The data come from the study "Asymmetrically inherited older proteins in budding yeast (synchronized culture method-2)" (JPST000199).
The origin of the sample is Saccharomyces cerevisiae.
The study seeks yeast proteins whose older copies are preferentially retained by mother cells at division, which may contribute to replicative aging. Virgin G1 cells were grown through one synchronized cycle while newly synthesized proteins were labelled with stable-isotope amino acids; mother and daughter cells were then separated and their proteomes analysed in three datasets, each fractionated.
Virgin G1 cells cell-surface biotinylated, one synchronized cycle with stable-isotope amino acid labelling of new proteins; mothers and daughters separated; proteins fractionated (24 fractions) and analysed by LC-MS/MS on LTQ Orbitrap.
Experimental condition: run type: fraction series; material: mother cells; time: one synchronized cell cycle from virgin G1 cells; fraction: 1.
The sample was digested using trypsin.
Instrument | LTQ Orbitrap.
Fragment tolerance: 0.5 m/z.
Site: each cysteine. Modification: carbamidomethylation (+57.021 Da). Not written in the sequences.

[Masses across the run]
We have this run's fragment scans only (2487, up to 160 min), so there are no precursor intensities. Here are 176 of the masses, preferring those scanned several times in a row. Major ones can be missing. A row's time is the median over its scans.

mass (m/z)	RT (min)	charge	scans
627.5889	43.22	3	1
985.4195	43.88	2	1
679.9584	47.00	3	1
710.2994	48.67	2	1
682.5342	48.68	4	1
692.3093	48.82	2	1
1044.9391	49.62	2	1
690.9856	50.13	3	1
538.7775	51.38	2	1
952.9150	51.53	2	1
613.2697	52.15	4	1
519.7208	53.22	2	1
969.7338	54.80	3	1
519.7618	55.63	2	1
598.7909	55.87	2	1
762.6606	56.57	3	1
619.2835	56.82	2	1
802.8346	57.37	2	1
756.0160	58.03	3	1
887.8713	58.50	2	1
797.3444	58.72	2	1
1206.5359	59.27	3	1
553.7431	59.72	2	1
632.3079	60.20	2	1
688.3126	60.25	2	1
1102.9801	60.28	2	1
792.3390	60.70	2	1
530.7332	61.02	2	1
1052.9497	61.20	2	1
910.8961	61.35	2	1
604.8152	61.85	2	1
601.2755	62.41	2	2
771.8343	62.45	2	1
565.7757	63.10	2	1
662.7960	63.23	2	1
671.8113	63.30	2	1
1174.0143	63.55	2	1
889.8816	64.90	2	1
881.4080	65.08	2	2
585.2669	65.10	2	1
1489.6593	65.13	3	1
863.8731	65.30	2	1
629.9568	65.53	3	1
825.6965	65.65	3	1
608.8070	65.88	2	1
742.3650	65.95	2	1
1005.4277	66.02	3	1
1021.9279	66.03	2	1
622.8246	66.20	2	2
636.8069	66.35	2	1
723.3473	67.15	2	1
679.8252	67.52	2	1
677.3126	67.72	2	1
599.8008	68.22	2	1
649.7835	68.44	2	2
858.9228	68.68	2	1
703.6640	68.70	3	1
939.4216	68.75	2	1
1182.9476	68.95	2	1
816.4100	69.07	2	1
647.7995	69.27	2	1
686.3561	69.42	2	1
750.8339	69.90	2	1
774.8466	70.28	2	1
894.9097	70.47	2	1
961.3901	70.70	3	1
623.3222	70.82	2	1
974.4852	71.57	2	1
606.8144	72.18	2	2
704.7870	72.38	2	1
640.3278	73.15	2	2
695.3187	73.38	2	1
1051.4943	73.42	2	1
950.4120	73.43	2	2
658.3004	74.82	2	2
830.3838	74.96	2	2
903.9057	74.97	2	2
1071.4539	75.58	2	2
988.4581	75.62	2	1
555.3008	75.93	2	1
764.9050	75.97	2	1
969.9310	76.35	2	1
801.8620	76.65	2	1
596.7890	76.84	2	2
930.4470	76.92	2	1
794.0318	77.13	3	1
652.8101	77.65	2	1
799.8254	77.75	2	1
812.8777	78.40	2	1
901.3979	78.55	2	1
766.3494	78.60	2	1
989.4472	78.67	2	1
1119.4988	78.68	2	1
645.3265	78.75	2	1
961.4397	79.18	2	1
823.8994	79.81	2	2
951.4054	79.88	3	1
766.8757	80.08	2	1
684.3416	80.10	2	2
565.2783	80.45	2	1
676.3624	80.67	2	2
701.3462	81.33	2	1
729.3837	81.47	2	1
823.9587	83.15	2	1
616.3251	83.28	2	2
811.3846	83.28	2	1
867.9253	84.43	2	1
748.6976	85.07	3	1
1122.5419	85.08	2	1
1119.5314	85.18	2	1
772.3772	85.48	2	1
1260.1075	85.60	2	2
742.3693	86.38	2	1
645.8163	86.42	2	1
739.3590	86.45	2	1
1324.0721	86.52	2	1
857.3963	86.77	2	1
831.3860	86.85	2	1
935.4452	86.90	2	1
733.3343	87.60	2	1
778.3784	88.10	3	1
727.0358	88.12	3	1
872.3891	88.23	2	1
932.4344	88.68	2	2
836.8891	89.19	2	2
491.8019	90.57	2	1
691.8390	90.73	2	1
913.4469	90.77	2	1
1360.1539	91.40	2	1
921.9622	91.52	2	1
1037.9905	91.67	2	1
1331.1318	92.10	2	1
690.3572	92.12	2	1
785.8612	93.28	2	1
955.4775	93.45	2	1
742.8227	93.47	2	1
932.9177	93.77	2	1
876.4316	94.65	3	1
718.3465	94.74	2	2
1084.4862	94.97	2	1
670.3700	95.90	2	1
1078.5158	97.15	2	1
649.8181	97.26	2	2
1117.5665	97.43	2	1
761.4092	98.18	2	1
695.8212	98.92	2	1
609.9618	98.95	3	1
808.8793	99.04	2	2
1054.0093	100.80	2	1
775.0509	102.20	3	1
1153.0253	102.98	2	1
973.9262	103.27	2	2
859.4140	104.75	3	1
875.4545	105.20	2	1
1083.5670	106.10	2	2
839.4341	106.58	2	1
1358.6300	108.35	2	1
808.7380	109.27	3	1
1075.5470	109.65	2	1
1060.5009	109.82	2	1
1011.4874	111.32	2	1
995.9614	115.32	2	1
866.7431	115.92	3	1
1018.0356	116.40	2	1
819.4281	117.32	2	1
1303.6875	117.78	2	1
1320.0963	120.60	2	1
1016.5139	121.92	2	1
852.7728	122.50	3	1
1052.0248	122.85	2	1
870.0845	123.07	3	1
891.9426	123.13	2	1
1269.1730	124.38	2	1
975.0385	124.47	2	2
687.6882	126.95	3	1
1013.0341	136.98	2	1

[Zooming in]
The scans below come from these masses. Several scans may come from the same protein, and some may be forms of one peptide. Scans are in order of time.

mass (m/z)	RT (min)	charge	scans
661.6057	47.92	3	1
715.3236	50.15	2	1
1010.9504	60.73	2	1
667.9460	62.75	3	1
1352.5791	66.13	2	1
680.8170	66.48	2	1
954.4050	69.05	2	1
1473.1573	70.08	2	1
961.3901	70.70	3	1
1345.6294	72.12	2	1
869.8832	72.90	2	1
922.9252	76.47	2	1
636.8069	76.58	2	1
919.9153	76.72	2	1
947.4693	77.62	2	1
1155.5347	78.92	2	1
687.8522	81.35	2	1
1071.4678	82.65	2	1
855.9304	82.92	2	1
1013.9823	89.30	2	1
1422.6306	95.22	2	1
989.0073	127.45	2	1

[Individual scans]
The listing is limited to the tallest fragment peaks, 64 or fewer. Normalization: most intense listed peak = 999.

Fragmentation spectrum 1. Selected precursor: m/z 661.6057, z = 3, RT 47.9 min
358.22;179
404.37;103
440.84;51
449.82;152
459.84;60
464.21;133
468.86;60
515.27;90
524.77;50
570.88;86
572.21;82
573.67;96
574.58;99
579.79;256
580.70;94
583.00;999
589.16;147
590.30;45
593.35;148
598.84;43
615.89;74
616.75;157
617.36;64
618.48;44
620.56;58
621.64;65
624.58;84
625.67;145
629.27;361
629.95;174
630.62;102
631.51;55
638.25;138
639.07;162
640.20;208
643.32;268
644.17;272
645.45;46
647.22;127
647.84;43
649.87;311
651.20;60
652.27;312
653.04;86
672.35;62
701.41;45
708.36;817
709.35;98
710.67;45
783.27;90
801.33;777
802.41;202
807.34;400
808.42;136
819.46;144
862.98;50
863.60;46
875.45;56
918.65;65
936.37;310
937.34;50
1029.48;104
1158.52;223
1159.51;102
Fragment annotation:
  404.37 y7(2+)
  449.82 b8-H2O(2+)
  459.84 y8-H2O(2+)
  464.21 y4
  468.86 y8(2+)
  515.27 b9-H2O(2+)
  579.79 b10-H2O(2+)
  583.00 y10(2+)
  589.16 b10(2+)
  593.35 y5
  629.27 b11-H2O(2+)
  638.25 b11(2+) or y11-H2O(2+)
  647.22 y11(2+)
  672.35 b6-H2O
  708.36 y6
  709.35 y6 13C
  801.33 b7-H2O
  807.34 y7
  808.42 y7 13C
  819.46 b7 or y14(2+)
  862.98 y15(2+)
  875.45 b15(2+)
  936.37 y8
  937.34 y8 13C
  1029.48 b9-H2O
  1158.52 b10-H2O
  1159.51 b10-H2O 13C
Rank 1: EESKESEPMEVDEDDSK
Est. probability: 99%
Alternative assignments: nothing close

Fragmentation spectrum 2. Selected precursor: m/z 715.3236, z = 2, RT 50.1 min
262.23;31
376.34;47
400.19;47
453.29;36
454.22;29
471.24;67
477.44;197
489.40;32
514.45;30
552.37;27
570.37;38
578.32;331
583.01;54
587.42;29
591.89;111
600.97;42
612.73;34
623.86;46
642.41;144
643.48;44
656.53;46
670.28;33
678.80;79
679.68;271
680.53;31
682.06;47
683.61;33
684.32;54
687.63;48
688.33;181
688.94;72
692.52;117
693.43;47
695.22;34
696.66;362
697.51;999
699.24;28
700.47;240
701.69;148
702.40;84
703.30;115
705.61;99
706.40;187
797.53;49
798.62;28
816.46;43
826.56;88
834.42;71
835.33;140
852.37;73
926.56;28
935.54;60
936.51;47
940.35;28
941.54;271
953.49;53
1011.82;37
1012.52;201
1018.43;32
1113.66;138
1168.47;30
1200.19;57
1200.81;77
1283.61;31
Fragment annotation:
  400.19 b4-H2O
  489.40 b5
  591.89 y11-H2O(2+)
  600.97 y11(2+)
  697.51 y6
  706.40 precursor-H2O(2+)
  826.56 y7
  941.54 y8
  1012.52 y9
  1113.66 y10
  1200.81 y11
Rank 1: DNSTADELTTNDK(+6.02)
Est. probability: 98%
Alternative assignments: nothing close

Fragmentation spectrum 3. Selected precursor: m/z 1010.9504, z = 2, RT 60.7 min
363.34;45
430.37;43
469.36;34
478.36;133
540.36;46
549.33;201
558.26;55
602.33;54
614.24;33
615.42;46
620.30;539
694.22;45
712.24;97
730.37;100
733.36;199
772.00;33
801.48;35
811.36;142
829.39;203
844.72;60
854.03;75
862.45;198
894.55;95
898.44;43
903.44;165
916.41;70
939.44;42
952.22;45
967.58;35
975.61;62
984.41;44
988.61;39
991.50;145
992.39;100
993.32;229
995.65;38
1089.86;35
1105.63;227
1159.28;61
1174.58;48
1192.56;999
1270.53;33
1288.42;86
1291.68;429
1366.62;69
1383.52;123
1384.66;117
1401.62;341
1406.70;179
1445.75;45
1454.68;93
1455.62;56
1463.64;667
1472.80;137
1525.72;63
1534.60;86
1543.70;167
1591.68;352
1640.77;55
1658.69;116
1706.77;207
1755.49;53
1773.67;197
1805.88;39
Fragment annotation:
  363.34 y3
  430.37 b4
  469.36 b5-H2O
  478.36 y4
  540.36 b6-H2O
  549.33 y5
  558.26 b6
  602.33 y6-H2O
  615.42 b7
  620.30 y6
  712.24 b8-H2O
  730.37 b8
  733.36 y7
  801.48 a9
  811.36 b9-H2O
  829.39 b9
  854.03 y17(2+)
  862.45 y8
  894.55 y18-H2O(2+)
  898.44 b10-H2O
  903.44 y18(2+)
  916.41 b10
  967.58 y19(2+)
  991.50 y9
  992.39 y9 13C
  1105.63 y10
  1174.58 y11-H2O
  1192.56 y11
  1270.53 b13-H2O
  1288.42 b13
  1291.68 y12
  1383.52 b14-H2O
  1401.62 b14
  1406.70 y13
  1445.75 y14-H2O
  1454.68 b15-H2O
  1463.64 y14
  1472.80 b15
  1525.72 b16-H2O
  1534.60 y15
  1543.70 b16
  1591.68 y16
  1640.77 b17-H2O
  1658.69 b17
  1706.77 y17
  1773.67 b18
  1805.88 y18
Rank 1: SQVDGAGDVSNEEIAADDTK
Est. probability: 99%
Alternative assignments: nothing close

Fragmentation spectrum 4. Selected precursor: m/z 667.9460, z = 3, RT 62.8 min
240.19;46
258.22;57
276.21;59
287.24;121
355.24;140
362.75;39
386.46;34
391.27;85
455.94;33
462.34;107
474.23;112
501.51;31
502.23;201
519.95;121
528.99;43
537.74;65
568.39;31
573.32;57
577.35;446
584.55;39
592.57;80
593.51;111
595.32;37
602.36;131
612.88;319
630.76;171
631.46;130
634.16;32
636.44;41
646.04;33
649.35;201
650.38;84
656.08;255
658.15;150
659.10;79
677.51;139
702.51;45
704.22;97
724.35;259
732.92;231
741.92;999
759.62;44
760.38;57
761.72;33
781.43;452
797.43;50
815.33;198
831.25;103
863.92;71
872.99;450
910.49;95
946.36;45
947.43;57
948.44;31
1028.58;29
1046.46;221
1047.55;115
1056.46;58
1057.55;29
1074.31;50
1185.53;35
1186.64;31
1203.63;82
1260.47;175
Fragment annotation:
  240.19 b2-H2O
  276.21 y2
  355.24 b3-H2O
  362.75 y6(2+)
  391.27 y3
  455.94 y8(2+)
  462.34 y4
  502.23 b4-H2O
  519.95 y9(2+)
  568.39 y10-H2O(2+)
  577.35 y5
  602.36 b10-H2O(2+)
  612.88 y11(2+)
  630.76 b11-H2O(2+)
  649.35 b5
  650.38 b5 13C
  677.51 y12(2+)
  724.35 y6
  732.92 y13-H2O(2+)
  741.92 y13(2+)
  760.38 b6-H2O
  781.43 y7
  797.43 b14-H2O(2+)
  815.33 y14(2+)
  872.99 y15(2+)
  910.49 y8
  947.43 b8-NH3
  948.44 b8-NH3 13C
  1203.63 b10-H2O
Rank 1: EQDFEEADKEGFDADEK
Est. probability: 99%
Alternative assignments: nothing close

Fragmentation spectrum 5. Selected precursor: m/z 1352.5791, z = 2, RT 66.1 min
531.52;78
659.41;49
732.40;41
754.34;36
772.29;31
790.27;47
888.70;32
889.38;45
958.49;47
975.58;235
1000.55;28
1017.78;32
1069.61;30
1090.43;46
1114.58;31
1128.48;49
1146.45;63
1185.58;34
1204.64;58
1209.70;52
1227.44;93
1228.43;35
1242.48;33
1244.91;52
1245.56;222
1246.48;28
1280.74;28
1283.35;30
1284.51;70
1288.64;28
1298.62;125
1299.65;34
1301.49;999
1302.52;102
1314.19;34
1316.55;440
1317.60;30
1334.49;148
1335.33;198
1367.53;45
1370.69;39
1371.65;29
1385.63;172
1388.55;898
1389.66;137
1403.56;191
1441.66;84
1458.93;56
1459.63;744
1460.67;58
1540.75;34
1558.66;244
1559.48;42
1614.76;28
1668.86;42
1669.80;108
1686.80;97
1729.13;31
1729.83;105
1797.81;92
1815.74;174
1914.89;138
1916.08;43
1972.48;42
Fragment annotation:
  732.40 y7
  772.29 b7-H2O
  790.27 b7
  889.38 b8
  975.58 y9
  1090.43 y10
  1128.48 b10-H2O
  1146.45 b10
  1204.64 y11
  1227.44 b11-H2O
  1245.56 b11
  1246.48 b11 13C
  1284.51 y12-NH3
  1288.64 a12
  1298.62 b12-H2O
  1301.49 y12
  1302.52 y12 13C
  1316.55 b12
  1317.60 b12 13C
  1370.69 y13-H2O
  1385.63 b13-H2O
  1388.55 y13
  1389.66 y13 13C
  1403.56 b13
  1441.66 y14-H2O
  1459.63 y14
  1460.67 y14 13C
  1540.75 y15-H2O
  1558.66 y15
  1559.48 y15 13C
  1614.76 b15
  1668.86 y16-H2O
  1669.80 y16-NH3
  1686.80 y16
  1729.83 b16
  1797.81 y17-H2O
  1815.74 y17
  1914.89 y18
  1916.08 y18 13C
Rank 1: MPEDTTDVEQVASPNDNESNPSEAK
Est. probability: 99%
Alternative assignments: nothing close

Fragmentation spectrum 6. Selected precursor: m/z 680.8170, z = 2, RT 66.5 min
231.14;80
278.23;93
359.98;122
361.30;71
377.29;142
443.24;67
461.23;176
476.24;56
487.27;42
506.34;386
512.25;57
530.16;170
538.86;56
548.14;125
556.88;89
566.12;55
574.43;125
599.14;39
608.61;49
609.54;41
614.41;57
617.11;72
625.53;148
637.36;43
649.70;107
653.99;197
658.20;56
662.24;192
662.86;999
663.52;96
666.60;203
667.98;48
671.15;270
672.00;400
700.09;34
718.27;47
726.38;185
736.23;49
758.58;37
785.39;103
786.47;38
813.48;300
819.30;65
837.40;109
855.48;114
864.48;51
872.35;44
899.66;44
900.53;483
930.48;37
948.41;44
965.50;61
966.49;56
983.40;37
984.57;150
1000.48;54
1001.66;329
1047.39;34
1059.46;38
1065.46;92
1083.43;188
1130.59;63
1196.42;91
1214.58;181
Fragment annotation:
  231.14 b2
  359.98 b3
  443.24 b4-H2O
  461.23 b4
  512.25 y4
  530.16 b5-H2O
  548.14 b5
  556.88 y10-H2O(2+)
  617.11 b6-H2O
  625.53 y5
  672.00 precursor-H2O(2+)
  718.27 b7-H2O
  726.38 y6
  736.23 b7
  813.48 y7
  900.53 y8
  984.57 y9-NH3
  1001.66 y9
  1059.46 b10-H2O
  1130.59 y10
Rank 1: DDETSSTLEVMK(+6.02)
Est. probability: 99%
Alternative assignments: nothing close

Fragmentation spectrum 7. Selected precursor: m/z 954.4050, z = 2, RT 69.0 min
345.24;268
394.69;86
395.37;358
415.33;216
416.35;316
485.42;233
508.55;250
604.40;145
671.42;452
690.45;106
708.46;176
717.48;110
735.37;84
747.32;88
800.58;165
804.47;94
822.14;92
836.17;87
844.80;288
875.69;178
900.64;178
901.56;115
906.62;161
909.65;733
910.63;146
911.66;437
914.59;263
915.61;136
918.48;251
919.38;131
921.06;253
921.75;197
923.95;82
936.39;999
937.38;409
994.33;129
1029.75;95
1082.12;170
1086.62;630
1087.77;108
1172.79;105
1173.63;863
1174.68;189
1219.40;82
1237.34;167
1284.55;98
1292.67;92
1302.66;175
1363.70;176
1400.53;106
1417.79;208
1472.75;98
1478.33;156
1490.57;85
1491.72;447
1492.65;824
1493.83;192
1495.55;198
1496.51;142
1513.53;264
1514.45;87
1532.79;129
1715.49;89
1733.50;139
Fragment annotation:
  395.37 y3
  508.55 y4
  671.42 y5
  717.48 b7-H2O
  735.37 b7
  800.58 y6
  822.14 b8
  875.69 y15(2+)
  914.59 y7
  915.61 y7 13C
  994.33 b10
  1029.75 y8
  1086.62 y9
  1087.77 y9 13C
  1173.63 y10
  1174.68 y10 13C
  1219.40 b12-H2O
  1237.34 b12
  1302.66 y11
  1400.53 b13
  1417.79 y12
  1495.55 b14-H2O
  1496.51 b14-H2O 13C
  1513.53 b14
  1514.45 b14 13C
  1532.79 y13
Rank 1: ASGCDDESGDNEYITLR(+6.02)
Est. probability: 99%
Alternative assignments: nothing close

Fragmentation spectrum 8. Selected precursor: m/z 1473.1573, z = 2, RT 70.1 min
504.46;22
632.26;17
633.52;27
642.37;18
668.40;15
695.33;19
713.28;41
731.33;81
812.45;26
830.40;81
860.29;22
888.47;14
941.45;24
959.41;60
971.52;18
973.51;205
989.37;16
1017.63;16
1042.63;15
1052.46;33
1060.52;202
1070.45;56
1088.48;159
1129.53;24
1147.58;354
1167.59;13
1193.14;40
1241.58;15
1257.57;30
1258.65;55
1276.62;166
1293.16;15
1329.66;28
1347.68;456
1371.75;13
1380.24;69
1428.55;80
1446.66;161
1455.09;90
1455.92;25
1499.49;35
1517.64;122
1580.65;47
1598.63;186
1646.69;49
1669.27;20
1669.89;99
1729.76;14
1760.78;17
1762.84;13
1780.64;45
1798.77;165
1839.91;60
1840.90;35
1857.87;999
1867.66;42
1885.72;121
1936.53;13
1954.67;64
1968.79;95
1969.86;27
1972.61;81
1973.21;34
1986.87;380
Fragment annotation:
  504.46 y5
  632.26 b7
  633.52 y6
  713.28 b8-H2O
  731.33 b8
  812.45 b9-H2O
  830.40 b9
  941.45 b10-H2O
  959.41 b10
  973.51 y9
  1060.52 y10
  1070.45 b11-H2O
  1088.48 b11
  1129.53 y11-H2O
  1147.58 y11
  1193.14 y23(2+)
  1257.57 y24(2+)
  1258.65 y12-H2O
  1276.62 y12
  1329.66 y13-H2O
  1347.68 y13
  1380.24 y27(2+)
  1428.55 b14
  1446.66 y14
  1517.64 y15
  1580.65 b16-H2O
  1598.63 b16
  1646.69 y16
  1669.89 b17
  1780.64 b18-H2O
  1798.77 b18
  1839.91 y18-H2O
  1857.87 y18
  1885.72 b19
  1968.79 y19-H2O
  1986.87 y19
Rank 1: ADSSAEAVVEEPNEAVAESSPNEEATGQK
Est. probability: 99%
Alternative assignments: nothing close

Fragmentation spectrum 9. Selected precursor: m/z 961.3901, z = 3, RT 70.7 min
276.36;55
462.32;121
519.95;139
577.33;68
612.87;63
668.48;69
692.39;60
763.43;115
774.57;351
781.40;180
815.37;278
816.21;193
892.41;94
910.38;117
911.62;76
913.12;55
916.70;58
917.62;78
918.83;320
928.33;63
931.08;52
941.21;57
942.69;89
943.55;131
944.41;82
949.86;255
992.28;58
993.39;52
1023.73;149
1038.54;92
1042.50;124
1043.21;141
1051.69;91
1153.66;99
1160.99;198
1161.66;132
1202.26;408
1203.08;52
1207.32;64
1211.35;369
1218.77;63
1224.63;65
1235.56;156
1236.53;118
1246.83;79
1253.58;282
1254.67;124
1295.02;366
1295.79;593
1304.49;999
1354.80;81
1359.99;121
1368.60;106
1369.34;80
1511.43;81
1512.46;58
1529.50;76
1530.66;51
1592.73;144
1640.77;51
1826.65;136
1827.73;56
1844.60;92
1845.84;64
Against scan 4, this peptide measures about 880.33 Da heavier. Shared peaks include that scan's y2, y4, y5, y7, y8, y9(2+), y11(2+) and y14(2+). Moved by the same mass: scan 4's b5 to 1529.50 (b12 here).
Fragment annotation:
  276.36 y2
  462.32 y4
  519.95 y9(2+)
  577.33 y5
  612.87 y11(2+)
  763.43 y7-H2O
  774.57 y19(3+)
  781.40 y7
  815.37 y14(2+)
  892.41 y8-H2O
  910.38 y8
  918.83 y23(3+)
  1038.54 y9
  1042.50 b17-H2O(2+)
  1051.69 b17(2+)
  1153.66 y10 or b19(2+)
  1160.99 y19(2+)
  1202.26 b20-H2O(2+)
  1211.35 b20(2+)
  1218.77 y20(2+)
  1224.63 y11
  1235.56 b10-H2O
  1246.83 b21(2+)
  1253.58 b10
  1254.67 b10 13C
  1295.02 b22-H2O(2+)
  1304.49 b22(2+)
  1359.99 b23-H2O(2+) or b23-NH3(2+)
  1529.50 b12
  1530.66 b12 13C
  1640.77 b13-H2O
  1844.60 b15
Rank 1: EMGEDYREQDFEEADKEGFDADEK
Est. probability: 99%
Alternative assignments: nothing close

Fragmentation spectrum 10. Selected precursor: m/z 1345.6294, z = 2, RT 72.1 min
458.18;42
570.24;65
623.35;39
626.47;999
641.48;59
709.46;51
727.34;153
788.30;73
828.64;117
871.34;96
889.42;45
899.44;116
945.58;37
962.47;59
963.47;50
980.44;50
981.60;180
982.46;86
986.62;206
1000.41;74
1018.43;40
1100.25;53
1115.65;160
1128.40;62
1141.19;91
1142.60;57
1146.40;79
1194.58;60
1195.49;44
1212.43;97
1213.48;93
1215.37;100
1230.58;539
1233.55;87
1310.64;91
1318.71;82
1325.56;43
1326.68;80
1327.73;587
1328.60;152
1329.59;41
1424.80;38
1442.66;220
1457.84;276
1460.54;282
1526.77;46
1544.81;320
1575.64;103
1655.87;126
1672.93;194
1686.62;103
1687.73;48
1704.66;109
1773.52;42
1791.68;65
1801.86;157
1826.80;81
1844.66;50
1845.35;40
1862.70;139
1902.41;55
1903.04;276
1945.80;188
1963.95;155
Fragment annotation:
  458.18 y4
  570.24 b5-H2O
  626.47 y6
  641.48 b6-H2O
  709.46 y7-H2O
  727.34 y7
  788.30 b7
  828.64 y8
  871.34 b8-H2O
  889.42 b8
  899.44 y9
  986.62 y10
  1000.41 b9-H2O
  1018.43 b9
  1115.65 y11
  1128.40 b10-H2O
  1146.40 b10
  1215.37 b11-H2O
  1230.58 y12
  1233.55 b11
  1325.56 y13-H2O
  1326.68 y13-NH3
  1442.66 b13-H2O
  1457.84 y14
  1460.54 b13
  1526.77 y15-H2O
  1544.81 y15
  1575.64 b14
  1655.87 y16-NH3
  1672.93 y16
  1686.62 b15-H2O
  1704.66 b15
  1791.68 b16
  1801.86 y17
  1844.66 b17-H2O
  1862.70 b17
  1903.04 y18
  1945.80 b18-H2O
  1963.95 b18
Rank 1: EETEVAETEQSNIDESATTPAIPTK
Est. probability: 99%
Alternative assignments: nothing close

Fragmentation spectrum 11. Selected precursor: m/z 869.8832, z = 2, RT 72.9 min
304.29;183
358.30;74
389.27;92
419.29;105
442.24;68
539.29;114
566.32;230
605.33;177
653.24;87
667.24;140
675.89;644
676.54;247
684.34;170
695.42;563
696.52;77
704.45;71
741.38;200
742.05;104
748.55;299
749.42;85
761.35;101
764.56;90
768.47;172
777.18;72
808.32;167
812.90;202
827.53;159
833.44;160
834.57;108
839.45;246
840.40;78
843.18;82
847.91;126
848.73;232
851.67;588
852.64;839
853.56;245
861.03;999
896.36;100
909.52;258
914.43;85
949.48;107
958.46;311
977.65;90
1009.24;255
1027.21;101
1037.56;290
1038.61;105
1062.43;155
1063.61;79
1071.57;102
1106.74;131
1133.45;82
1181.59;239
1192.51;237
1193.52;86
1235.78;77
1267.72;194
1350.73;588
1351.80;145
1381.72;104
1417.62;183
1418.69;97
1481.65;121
Fragment annotation:
  304.29 y2
  389.27 b3
  419.29 y3
  566.32 y4
  675.89 y11(2+)
  684.34 b6-H2O
  695.42 y5
  696.52 y5 13C
  741.38 y12(2+)
  808.32 y6
  861.03 precursor-H2O(2+)
  909.52 y7
  914.43 b8-NH3
  1037.56 y8
  1038.61 y8 13C
  1235.78 y10-H2O
  1350.73 y11
  1351.80 y11 13C
  1417.62 b12-H2O
  1481.65 y12
Rank 1: QEMPTDQTIEFDER
Est. probability: 99%
Alternative assignments: nothing close

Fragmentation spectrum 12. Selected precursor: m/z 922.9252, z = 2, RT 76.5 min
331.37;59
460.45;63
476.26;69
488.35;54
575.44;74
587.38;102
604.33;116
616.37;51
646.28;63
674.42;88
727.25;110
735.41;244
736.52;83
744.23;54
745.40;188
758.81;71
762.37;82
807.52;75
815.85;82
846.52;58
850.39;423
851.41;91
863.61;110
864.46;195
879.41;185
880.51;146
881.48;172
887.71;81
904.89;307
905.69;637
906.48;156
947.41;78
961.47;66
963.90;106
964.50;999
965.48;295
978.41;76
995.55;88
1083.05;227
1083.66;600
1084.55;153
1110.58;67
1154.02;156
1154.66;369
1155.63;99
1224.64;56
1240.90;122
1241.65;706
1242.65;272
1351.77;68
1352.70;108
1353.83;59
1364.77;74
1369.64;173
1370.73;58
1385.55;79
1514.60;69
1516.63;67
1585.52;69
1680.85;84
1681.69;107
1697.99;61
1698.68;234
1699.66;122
Fragment annotation:
  476.26 b4
  587.38 b5-NH3
  604.33 b5
  674.42 b6-NH3
  744.23 b7-H2O
  745.40 b7-NH3
  758.81 y13(2+)
  762.37 b7
  815.85 y14(2+)
  864.46 y15-H2O(2+)
  961.47 a9
  1083.66 y9
  1084.55 y9 13C
  1154.66 y10
  1155.63 y10 13C
  1224.64 y11-NH3
  1241.65 y11
  1242.65 y11 13C
  1351.77 y12-H2O
  1352.70 y12-NH3
  1353.83 y12-NH3 13C
  1369.64 y12
  1370.73 y12 13C
  1516.63 y13
Rank 1: VDNFQSALNDCDEAIK(+6.02)
Est. probability: 90%
Alternative assignments: nothing close

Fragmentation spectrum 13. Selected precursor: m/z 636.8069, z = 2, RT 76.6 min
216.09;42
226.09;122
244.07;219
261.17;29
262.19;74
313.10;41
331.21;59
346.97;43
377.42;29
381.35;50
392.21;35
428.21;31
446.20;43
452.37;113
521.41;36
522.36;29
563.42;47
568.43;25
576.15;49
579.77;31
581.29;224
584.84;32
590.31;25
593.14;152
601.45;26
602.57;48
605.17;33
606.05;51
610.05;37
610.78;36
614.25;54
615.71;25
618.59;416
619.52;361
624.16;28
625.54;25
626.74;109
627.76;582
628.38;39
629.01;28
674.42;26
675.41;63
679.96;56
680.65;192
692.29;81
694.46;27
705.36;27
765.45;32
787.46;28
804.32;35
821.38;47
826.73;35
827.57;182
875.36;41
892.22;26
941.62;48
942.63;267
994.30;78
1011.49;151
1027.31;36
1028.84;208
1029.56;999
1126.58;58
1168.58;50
Fragment annotation:
  216.09 a2
  226.09 b2-H2O
  244.07 b2
  313.10 b3-H2O
  331.21 b3
  381.35 y3
  428.21 b4-H2O
  446.20 b4
  452.37 y4
  563.42 y5-H2O
  581.29 y5
  593.14 b5
  627.76 precursor-H2O(2+)
  674.42 b6-H2O
  675.41 b6-NH3
  680.65 y6
  692.29 b6
  804.32 b7-NH3
  821.38 b7
  827.57 y7
  875.36 b8-NH3
  942.63 y8
  1011.49 y9-H2O
  1029.56 y9
Rank 1: NESDFVEALDK(+6.02)
Est. probability: 99%
Alternative assignments: nothing close

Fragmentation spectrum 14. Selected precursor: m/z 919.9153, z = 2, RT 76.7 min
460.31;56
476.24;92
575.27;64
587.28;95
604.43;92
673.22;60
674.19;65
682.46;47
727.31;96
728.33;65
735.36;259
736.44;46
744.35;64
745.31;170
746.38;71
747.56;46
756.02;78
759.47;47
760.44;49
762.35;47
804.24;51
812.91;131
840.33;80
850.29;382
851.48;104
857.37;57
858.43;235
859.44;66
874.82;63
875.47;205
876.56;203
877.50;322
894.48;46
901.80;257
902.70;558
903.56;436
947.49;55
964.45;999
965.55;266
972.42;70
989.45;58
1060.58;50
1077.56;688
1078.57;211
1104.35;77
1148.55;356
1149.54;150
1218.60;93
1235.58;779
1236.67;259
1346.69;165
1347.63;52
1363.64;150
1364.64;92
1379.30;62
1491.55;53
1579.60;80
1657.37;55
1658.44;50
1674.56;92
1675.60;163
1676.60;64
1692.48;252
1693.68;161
Relative to scan 12, the neutral mass is about 6.02 Da lighter. The peaks in common include that scan's b4, b5 and b7. Shifted by that mass, divided by the ion's charge: that scan's y9 to 1077.56, y10 to 1148.55, y11 to 1235.58, y12 to 1363.64, y13(2+) to 756.02.
Fragment annotation:
  460.31 y4
  476.24 b4
  575.27 y5
  587.28 b5-NH3
  604.43 b5
  673.22 b6-H2O
  674.19 b6-NH3
  682.46 y12(2+)
  735.36 y6
  736.44 y6 13C
  744.35 b7-H2O
  745.31 b7-NH3
  746.38 b7-NH3 13C
  756.02 y13(2+)
  762.35 b7
  812.91 y14(2+)
  850.29 y7
  851.48 y7 13C
  857.37 b8-H2O
  858.43 b8-NH3
  859.44 b8-NH3 13C
  875.47 b8
  947.49 y8-NH3
  964.45 y8
  965.55 y8 13C
  972.42 b9-NH3
  989.45 b9
  1060.58 y9-NH3
  1077.56 y9
  1078.57 y9 13C
  1148.55 y10
  1149.54 y10 13C
  1218.60 y11-NH3
  1235.58 y11
  1236.67 y11 13C
  1346.69 y12-NH3
  1347.63 y12-NH3 13C
  1363.64 y12
  1364.64 y12 13C
  1491.55 b13-NH3
  1579.60 b14
Rank 1: VDNFQSALNDCDEAIK
Est. probability: 99%
Alternative assignments: nothing close

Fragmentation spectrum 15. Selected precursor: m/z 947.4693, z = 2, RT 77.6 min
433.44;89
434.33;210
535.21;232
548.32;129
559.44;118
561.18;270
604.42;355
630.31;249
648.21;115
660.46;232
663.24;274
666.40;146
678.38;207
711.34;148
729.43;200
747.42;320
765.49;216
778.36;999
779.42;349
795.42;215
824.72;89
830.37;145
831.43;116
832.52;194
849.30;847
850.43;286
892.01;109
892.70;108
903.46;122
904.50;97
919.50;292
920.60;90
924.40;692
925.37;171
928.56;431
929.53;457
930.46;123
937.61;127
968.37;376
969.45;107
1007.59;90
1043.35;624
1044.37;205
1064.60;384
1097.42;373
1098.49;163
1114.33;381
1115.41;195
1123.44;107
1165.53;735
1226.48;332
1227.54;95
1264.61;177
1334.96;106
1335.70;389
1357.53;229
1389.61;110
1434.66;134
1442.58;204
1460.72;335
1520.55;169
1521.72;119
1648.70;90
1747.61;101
Fragment annotation:
  434.33 y4
  630.31 b7
  711.34 b8-H2O
  729.43 b8
  830.37 b9
  1007.59 y10
  1064.60 y11
  1165.53 y12
  1264.61 y13
  1335.70 y14
  1389.61 b15
  1434.66 y15
  1442.58 b16-H2O
  1460.72 b16
Rank 1: GMGDVVAVTGDGTNDAPALK(+6.02)
Est. probability: 99%
Alternative assignments: nothing close

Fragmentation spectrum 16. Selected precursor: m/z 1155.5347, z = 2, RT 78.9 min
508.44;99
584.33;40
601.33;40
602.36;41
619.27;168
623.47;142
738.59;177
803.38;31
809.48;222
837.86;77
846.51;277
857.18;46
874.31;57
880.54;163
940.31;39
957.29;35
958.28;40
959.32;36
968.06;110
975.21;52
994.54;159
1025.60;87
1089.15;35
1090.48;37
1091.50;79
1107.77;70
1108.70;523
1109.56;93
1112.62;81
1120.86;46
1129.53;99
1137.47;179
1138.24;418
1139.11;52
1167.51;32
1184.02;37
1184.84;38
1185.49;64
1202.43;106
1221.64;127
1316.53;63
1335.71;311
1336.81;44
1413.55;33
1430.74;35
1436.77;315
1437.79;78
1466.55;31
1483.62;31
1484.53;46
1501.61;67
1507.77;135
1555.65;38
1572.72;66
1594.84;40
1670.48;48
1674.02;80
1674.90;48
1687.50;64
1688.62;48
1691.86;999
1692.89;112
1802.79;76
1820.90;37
Fragment annotation:
  508.44 y4
  601.33 b5-H2O
  619.27 b5
  623.47 y5
  738.59 y6
  803.38 b7
  809.48 y7
  846.51 y16(2+)
  857.18 b8-NH3
  874.31 b8
  880.54 y8
  957.29 b9-H2O
  958.28 b9-NH3
  968.06 y18(2+)
  994.54 y9
  1025.60 y19(2+)
  1091.50 y10-NH3
  1108.70 y10
  1109.56 y10 13C
  1185.49 b11-NH3
  1202.43 b11
  1221.64 y11
  1316.53 b12
  1335.71 y12
  1336.81 y12 13C
  1413.55 b13-NH3
  1430.74 b13
  1436.77 y13
  1437.79 y13 13C
  1483.62 b14-H2O
  1484.53 b14-NH3
  1501.61 b14
  1507.77 y14
  1555.65 b15-NH3
  1572.72 b15
  1594.84 y15
  1691.86 y16
  1692.89 y16 13C
  1802.79 b17
  1820.90 y17
Rank 1: MEDNEPSATNINNAADDTILR(+6.02)
Est. probability: 99%
Alternative assignments: nothing close

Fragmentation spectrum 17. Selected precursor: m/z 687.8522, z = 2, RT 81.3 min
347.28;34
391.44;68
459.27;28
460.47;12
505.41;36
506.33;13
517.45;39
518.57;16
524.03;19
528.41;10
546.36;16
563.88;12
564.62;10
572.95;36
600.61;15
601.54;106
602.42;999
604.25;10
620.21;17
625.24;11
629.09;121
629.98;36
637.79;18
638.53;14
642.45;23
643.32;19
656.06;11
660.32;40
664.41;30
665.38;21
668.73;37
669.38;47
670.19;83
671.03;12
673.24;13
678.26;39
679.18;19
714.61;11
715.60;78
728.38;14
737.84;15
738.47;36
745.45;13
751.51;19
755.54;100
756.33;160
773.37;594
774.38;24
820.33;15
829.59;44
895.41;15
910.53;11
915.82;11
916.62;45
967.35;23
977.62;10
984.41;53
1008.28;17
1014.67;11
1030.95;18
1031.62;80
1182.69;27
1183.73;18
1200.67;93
Fragment annotation:
  391.44 y3
  459.27 b4
  505.41 y4
  506.33 y4 13C
  572.95 y10(2+)
  602.42 y5
  642.45 b6-H2O
  660.32 b6
  715.60 y6
  755.54 b7-H2O
  756.33 b7-NH3
  773.37 b7
  774.38 b7 13C
  829.59 y7
  916.62 y8
  984.41 b9
  1031.62 y9
Rank 1: DDIDSNIPNPLR(+6.02)
Est. probability: 99%
Alternative assignments: nothing close

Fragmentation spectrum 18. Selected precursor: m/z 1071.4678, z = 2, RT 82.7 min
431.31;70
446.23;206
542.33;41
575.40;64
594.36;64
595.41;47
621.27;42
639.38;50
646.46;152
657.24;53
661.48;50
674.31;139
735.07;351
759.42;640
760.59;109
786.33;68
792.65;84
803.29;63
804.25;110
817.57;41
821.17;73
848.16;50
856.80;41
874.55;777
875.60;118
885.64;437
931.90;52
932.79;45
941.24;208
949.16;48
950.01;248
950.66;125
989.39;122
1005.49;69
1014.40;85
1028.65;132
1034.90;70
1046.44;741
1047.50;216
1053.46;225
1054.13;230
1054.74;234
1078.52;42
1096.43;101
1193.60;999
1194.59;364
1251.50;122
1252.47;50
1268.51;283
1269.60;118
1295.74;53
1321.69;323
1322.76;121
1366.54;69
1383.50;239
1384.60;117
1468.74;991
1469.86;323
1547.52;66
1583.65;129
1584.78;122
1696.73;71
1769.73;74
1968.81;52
Fragment annotation:
  446.23 y4
  542.33 b5-NH3
  575.40 y5
  646.46 y6
  657.24 b6-NH3
  661.48 y12(2+)
  674.31 b6
  735.07 y13(2+)
  759.42 y7
  760.59 y7 13C
  792.65 y14(2+)
  803.29 b7-H2O
  804.25 b7-NH3
  856.80 y15(2+)
  874.55 y8
  875.60 y8 13C
  885.64 y16(2+)
  950.01 y17(2+)
  989.39 y9
  1005.49 y18-H2O(2+)
  1014.40 y18(2+)
  1046.44 y10
  1047.50 y10 13C
  1078.52 b9-H2O
  1096.43 b9
  1193.60 y11
  1194.59 y11 13C
  1251.50 b11-NH3
  1252.47 b11-NH3 13C
  1268.51 b11
  1269.60 b11 13C
  1321.69 y12
  1322.76 y12 13C
  1366.54 b12-NH3
  1383.50 b12
  1384.60 b12 13C
  1468.74 y13
  1469.86 y13 13C
  1583.65 y14
  1584.78 y14 13C
  1696.73 b15
  1769.73 y16
Rank 1: NEEGEDFKFGDDIAEAAER
Est. probability: 99%
Alternative assignments: nothing close

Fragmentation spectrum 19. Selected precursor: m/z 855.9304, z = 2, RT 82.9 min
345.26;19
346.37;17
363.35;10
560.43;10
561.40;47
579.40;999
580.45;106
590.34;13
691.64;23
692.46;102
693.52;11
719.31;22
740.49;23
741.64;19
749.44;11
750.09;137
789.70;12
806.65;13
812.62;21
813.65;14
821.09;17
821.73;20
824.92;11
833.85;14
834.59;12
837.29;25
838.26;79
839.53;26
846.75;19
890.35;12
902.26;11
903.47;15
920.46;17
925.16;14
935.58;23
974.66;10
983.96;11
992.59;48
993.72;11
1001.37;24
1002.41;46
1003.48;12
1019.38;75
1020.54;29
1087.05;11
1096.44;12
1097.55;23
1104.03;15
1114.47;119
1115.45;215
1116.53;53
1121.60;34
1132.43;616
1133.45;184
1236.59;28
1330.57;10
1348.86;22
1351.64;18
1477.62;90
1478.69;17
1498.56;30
Fragment annotation:
  579.40 y5
  580.45 y5 13C
  692.46 y6
  693.52 y6 13C
  719.31 b6
  750.09 y13(2+)
  935.58 y8
  992.59 y9
  993.72 y9 13C
  1001.37 b9-H2O
  1002.41 b9-NH3
  1003.48 b9-NH3 13C
  1019.38 b9
  1020.54 b9 13C
  1114.47 b10-H2O
  1115.45 b10-NH3
  1116.53 b10-NH3 13C
  1121.60 y10
  1132.43 b10
  1133.45 b10 13C
  1236.59 y11
  1498.56 y13
Rank 1: VIFDDEGNEIPLESK(+6.02)
Est. probability: 99%
Alternative assignments: nothing close

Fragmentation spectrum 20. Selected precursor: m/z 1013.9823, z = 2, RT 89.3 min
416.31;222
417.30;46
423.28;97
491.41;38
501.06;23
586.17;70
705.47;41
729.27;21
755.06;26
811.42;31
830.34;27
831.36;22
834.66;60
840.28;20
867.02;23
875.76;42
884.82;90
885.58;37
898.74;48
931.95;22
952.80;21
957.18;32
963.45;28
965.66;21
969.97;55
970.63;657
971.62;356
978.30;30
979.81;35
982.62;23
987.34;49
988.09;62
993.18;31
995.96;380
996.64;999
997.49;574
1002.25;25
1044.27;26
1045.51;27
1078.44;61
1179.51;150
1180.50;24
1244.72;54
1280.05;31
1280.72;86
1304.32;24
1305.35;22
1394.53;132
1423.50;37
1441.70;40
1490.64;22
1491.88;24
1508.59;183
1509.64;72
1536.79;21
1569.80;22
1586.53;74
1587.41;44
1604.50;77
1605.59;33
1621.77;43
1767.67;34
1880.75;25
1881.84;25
Fragment annotation:
  501.06 b4-H2O
  705.47 y5
  729.27 b6-H2O
  811.42 y13(2+)
  830.34 b7-H2O
  884.82 y14(2+)
  963.45 y7
  1078.44 y8
  1179.51 y9
  1180.50 y9 13C
  1280.72 y10
  1304.32 b11-H2O
  1394.53 y11
  1490.64 y12-H2O
  1508.59 y12
  1509.64 y12 13C
  1621.77 y13
  1880.75 y15-NH3
  1881.84 y15-NH3 13C
Rank 1: EEFINNTTDEELYYIK(+6.02)
Est. probability: 99%
Alternative assignments: nothing close

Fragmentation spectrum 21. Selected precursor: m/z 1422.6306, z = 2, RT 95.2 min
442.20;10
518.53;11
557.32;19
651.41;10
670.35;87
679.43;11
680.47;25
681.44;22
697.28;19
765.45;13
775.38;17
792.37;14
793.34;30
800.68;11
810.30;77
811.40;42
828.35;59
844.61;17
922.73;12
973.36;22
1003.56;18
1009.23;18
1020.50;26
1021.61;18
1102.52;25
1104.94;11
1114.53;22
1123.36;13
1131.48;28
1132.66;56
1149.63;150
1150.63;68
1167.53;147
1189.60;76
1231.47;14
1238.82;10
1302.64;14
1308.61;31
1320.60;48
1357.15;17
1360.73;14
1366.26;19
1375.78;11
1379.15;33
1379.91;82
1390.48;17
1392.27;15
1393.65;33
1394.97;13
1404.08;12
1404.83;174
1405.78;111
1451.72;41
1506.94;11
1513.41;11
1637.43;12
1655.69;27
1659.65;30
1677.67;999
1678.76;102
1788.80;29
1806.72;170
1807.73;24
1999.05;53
Fragment annotation:
  670.35 b6
  810.30 b8-H2O
  828.35 b8
  973.36 y9
  1020.50 b10-H2O
  1102.52 y10
  1149.63 b11-H2O
  1167.53 b11
  1189.60 y11
  1308.61 y24-H2O(2+)
  1320.60 y12
  1393.65 b13
  1451.72 y13
  1655.69 b15
  1659.65 y15-H2O
  1677.67 y15
  1678.76 y15 13C
  1788.80 y16-H2O
  1806.72 y16
  1807.73 y16 13C
Rank 1: LPTNEDGTPLEPEMMSEEYYAAASAK
Est. probability: 99%
Alternative assignments: nothing close

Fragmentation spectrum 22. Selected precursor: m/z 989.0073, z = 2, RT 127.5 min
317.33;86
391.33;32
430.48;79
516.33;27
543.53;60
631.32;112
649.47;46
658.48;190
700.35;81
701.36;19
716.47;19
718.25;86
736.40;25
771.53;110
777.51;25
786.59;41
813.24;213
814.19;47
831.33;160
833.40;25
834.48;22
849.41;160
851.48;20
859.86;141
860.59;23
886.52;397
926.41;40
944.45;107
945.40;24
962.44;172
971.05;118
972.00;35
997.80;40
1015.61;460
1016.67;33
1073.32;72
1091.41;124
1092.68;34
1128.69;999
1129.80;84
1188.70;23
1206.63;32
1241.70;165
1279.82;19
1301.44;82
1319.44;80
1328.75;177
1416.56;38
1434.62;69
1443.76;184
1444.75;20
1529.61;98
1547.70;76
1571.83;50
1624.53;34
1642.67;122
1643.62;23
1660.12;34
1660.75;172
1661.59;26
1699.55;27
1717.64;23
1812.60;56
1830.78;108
Fragment annotation:
  317.33 y3
  430.48 y4
  516.33 b4-H2O
  543.53 y5
  631.32 b5-H2O
  658.48 y6
  718.25 b6-H2O
  736.40 b6
  771.53 y7
  777.51 y14-H2O(2+)
  786.59 y14(2+)
  831.33 b7-H2O
  849.41 b7
  859.86 y15(2+)
  886.52 y8
  944.45 b8-H2O
  962.44 b8
  1015.61 y9
  1016.67 y9 13C
  1091.41 b9
  1128.69 y10
  1129.80 y10 13C
  1206.63 b10
  1241.70 y11
  1301.44 b11-H2O
  1319.44 b11
  1328.75 y12
  1416.56 b12-H2O
  1434.62 b12
  1443.76 y13
  1444.75 y13 13C
  1529.61 b13-H2O
  1547.70 b13
  1571.83 y14
  1642.67 b14-H2O
  1643.62 b14-H2O 13C
  1660.75 b14
  1661.59 b14 13C
  1830.78 b16
Rank 1: EEFQDSILEDLDLLGIK
Est. probability: 99%
Alternative assignments: nothing close

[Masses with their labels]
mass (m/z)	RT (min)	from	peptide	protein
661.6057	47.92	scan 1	EESKESEPMEVDEDDSK	STI1
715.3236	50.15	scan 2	DNSTADELTTNDK(+6.02)	RRP1
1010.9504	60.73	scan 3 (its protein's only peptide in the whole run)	SQVDGAGDVSNEEIAADDTK	SOK2 (rests on one peptide)
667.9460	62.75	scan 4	EQDFEEADKEGFDADEK	LSG1
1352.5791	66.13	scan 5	MPEDTTDVEQVASPNDNESNPSEAK	CHS5
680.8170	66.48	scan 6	DDETSSTLEVMK(+6.02)	RRP14
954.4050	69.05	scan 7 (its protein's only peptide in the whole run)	ASGCDDESGDNEYITLR(+6.02)	MCD1 (rests on one peptide)
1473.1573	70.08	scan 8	ADSSAEAVVEEPNEAVAESSPNEEATGQK	CHS5
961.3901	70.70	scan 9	EMGEDYREQDFEEADKEGFDADEK	LSG1
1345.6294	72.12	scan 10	EETEVAETEQSNIDESATTPAIPTK	TIF4631
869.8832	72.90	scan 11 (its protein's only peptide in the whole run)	QEMPTDQTIEFDER	SHY1 (rests on one peptide)
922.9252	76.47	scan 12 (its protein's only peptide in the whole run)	VDNFQSALNDCDEAIK(+6.02)	PPT1 (rests on one peptide)
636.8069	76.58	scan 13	NESDFVEALDK(+6.02)	VTC3
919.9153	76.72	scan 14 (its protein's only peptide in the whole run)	VDNFQSALNDCDEAIK	PPT1 (rests on one peptide)
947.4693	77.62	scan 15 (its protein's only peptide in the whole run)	GMGDVVAVTGDGTNDAPALK(+6.02)	PMC1 (rests on one peptide)
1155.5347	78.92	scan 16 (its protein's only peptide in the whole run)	MEDNEPSATNINNAADDTILR(+6.02)	CDC14 (rests on one peptide)
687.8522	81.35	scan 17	DDIDSNIPNPLR(+6.02)	VTC3
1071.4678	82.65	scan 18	NEEGEDFKFGDDIAEAAER	DED81
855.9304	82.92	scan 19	VIFDDEGNEIPLESK(+6.02)	RRP14
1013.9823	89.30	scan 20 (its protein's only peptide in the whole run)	EEFINNTTDEELYYIK(+6.02)	MCM4 (rests on one peptide)
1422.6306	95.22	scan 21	LPTNEDGTPLEPEMMSEEYYAAASAK	TIF4631
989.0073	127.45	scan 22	EEFQDSILEDLDLLGIK	GUS1

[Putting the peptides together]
- Scans 4 and 9: 2 peptides of Large subunit GTPase 1 (LSG1, P53145). These scans cover residues 277-300 of its 640 residues.
- Scans 5 and 8: 2 peptides of Chitin biosynthesis protein CHS5 (CHS5, Q12114). These scans cover residues 300-324 and 381-409 of its 671 residues.
- Scans 6 and 19: 2 peptides of Ribosomal RNA-processing protein 14 (RRP14, P36080). These scans cover residues 61-72 and 133-147 of its 434 residues.
- Scans 10 and 21: 2 peptides of Eukaryotic initiation factor 4F subunit p150 (TIF4631, P39935). These scans cover residues 348-372 and 715-740 of its 952 residues.
- Scans 13 and 17: 2 peptides of Vacuolar transporter chaperone 3 complex subunit 3 (VTC3, Q02725). These scans cover residues 48-58 and 466-477 of its 835 residues.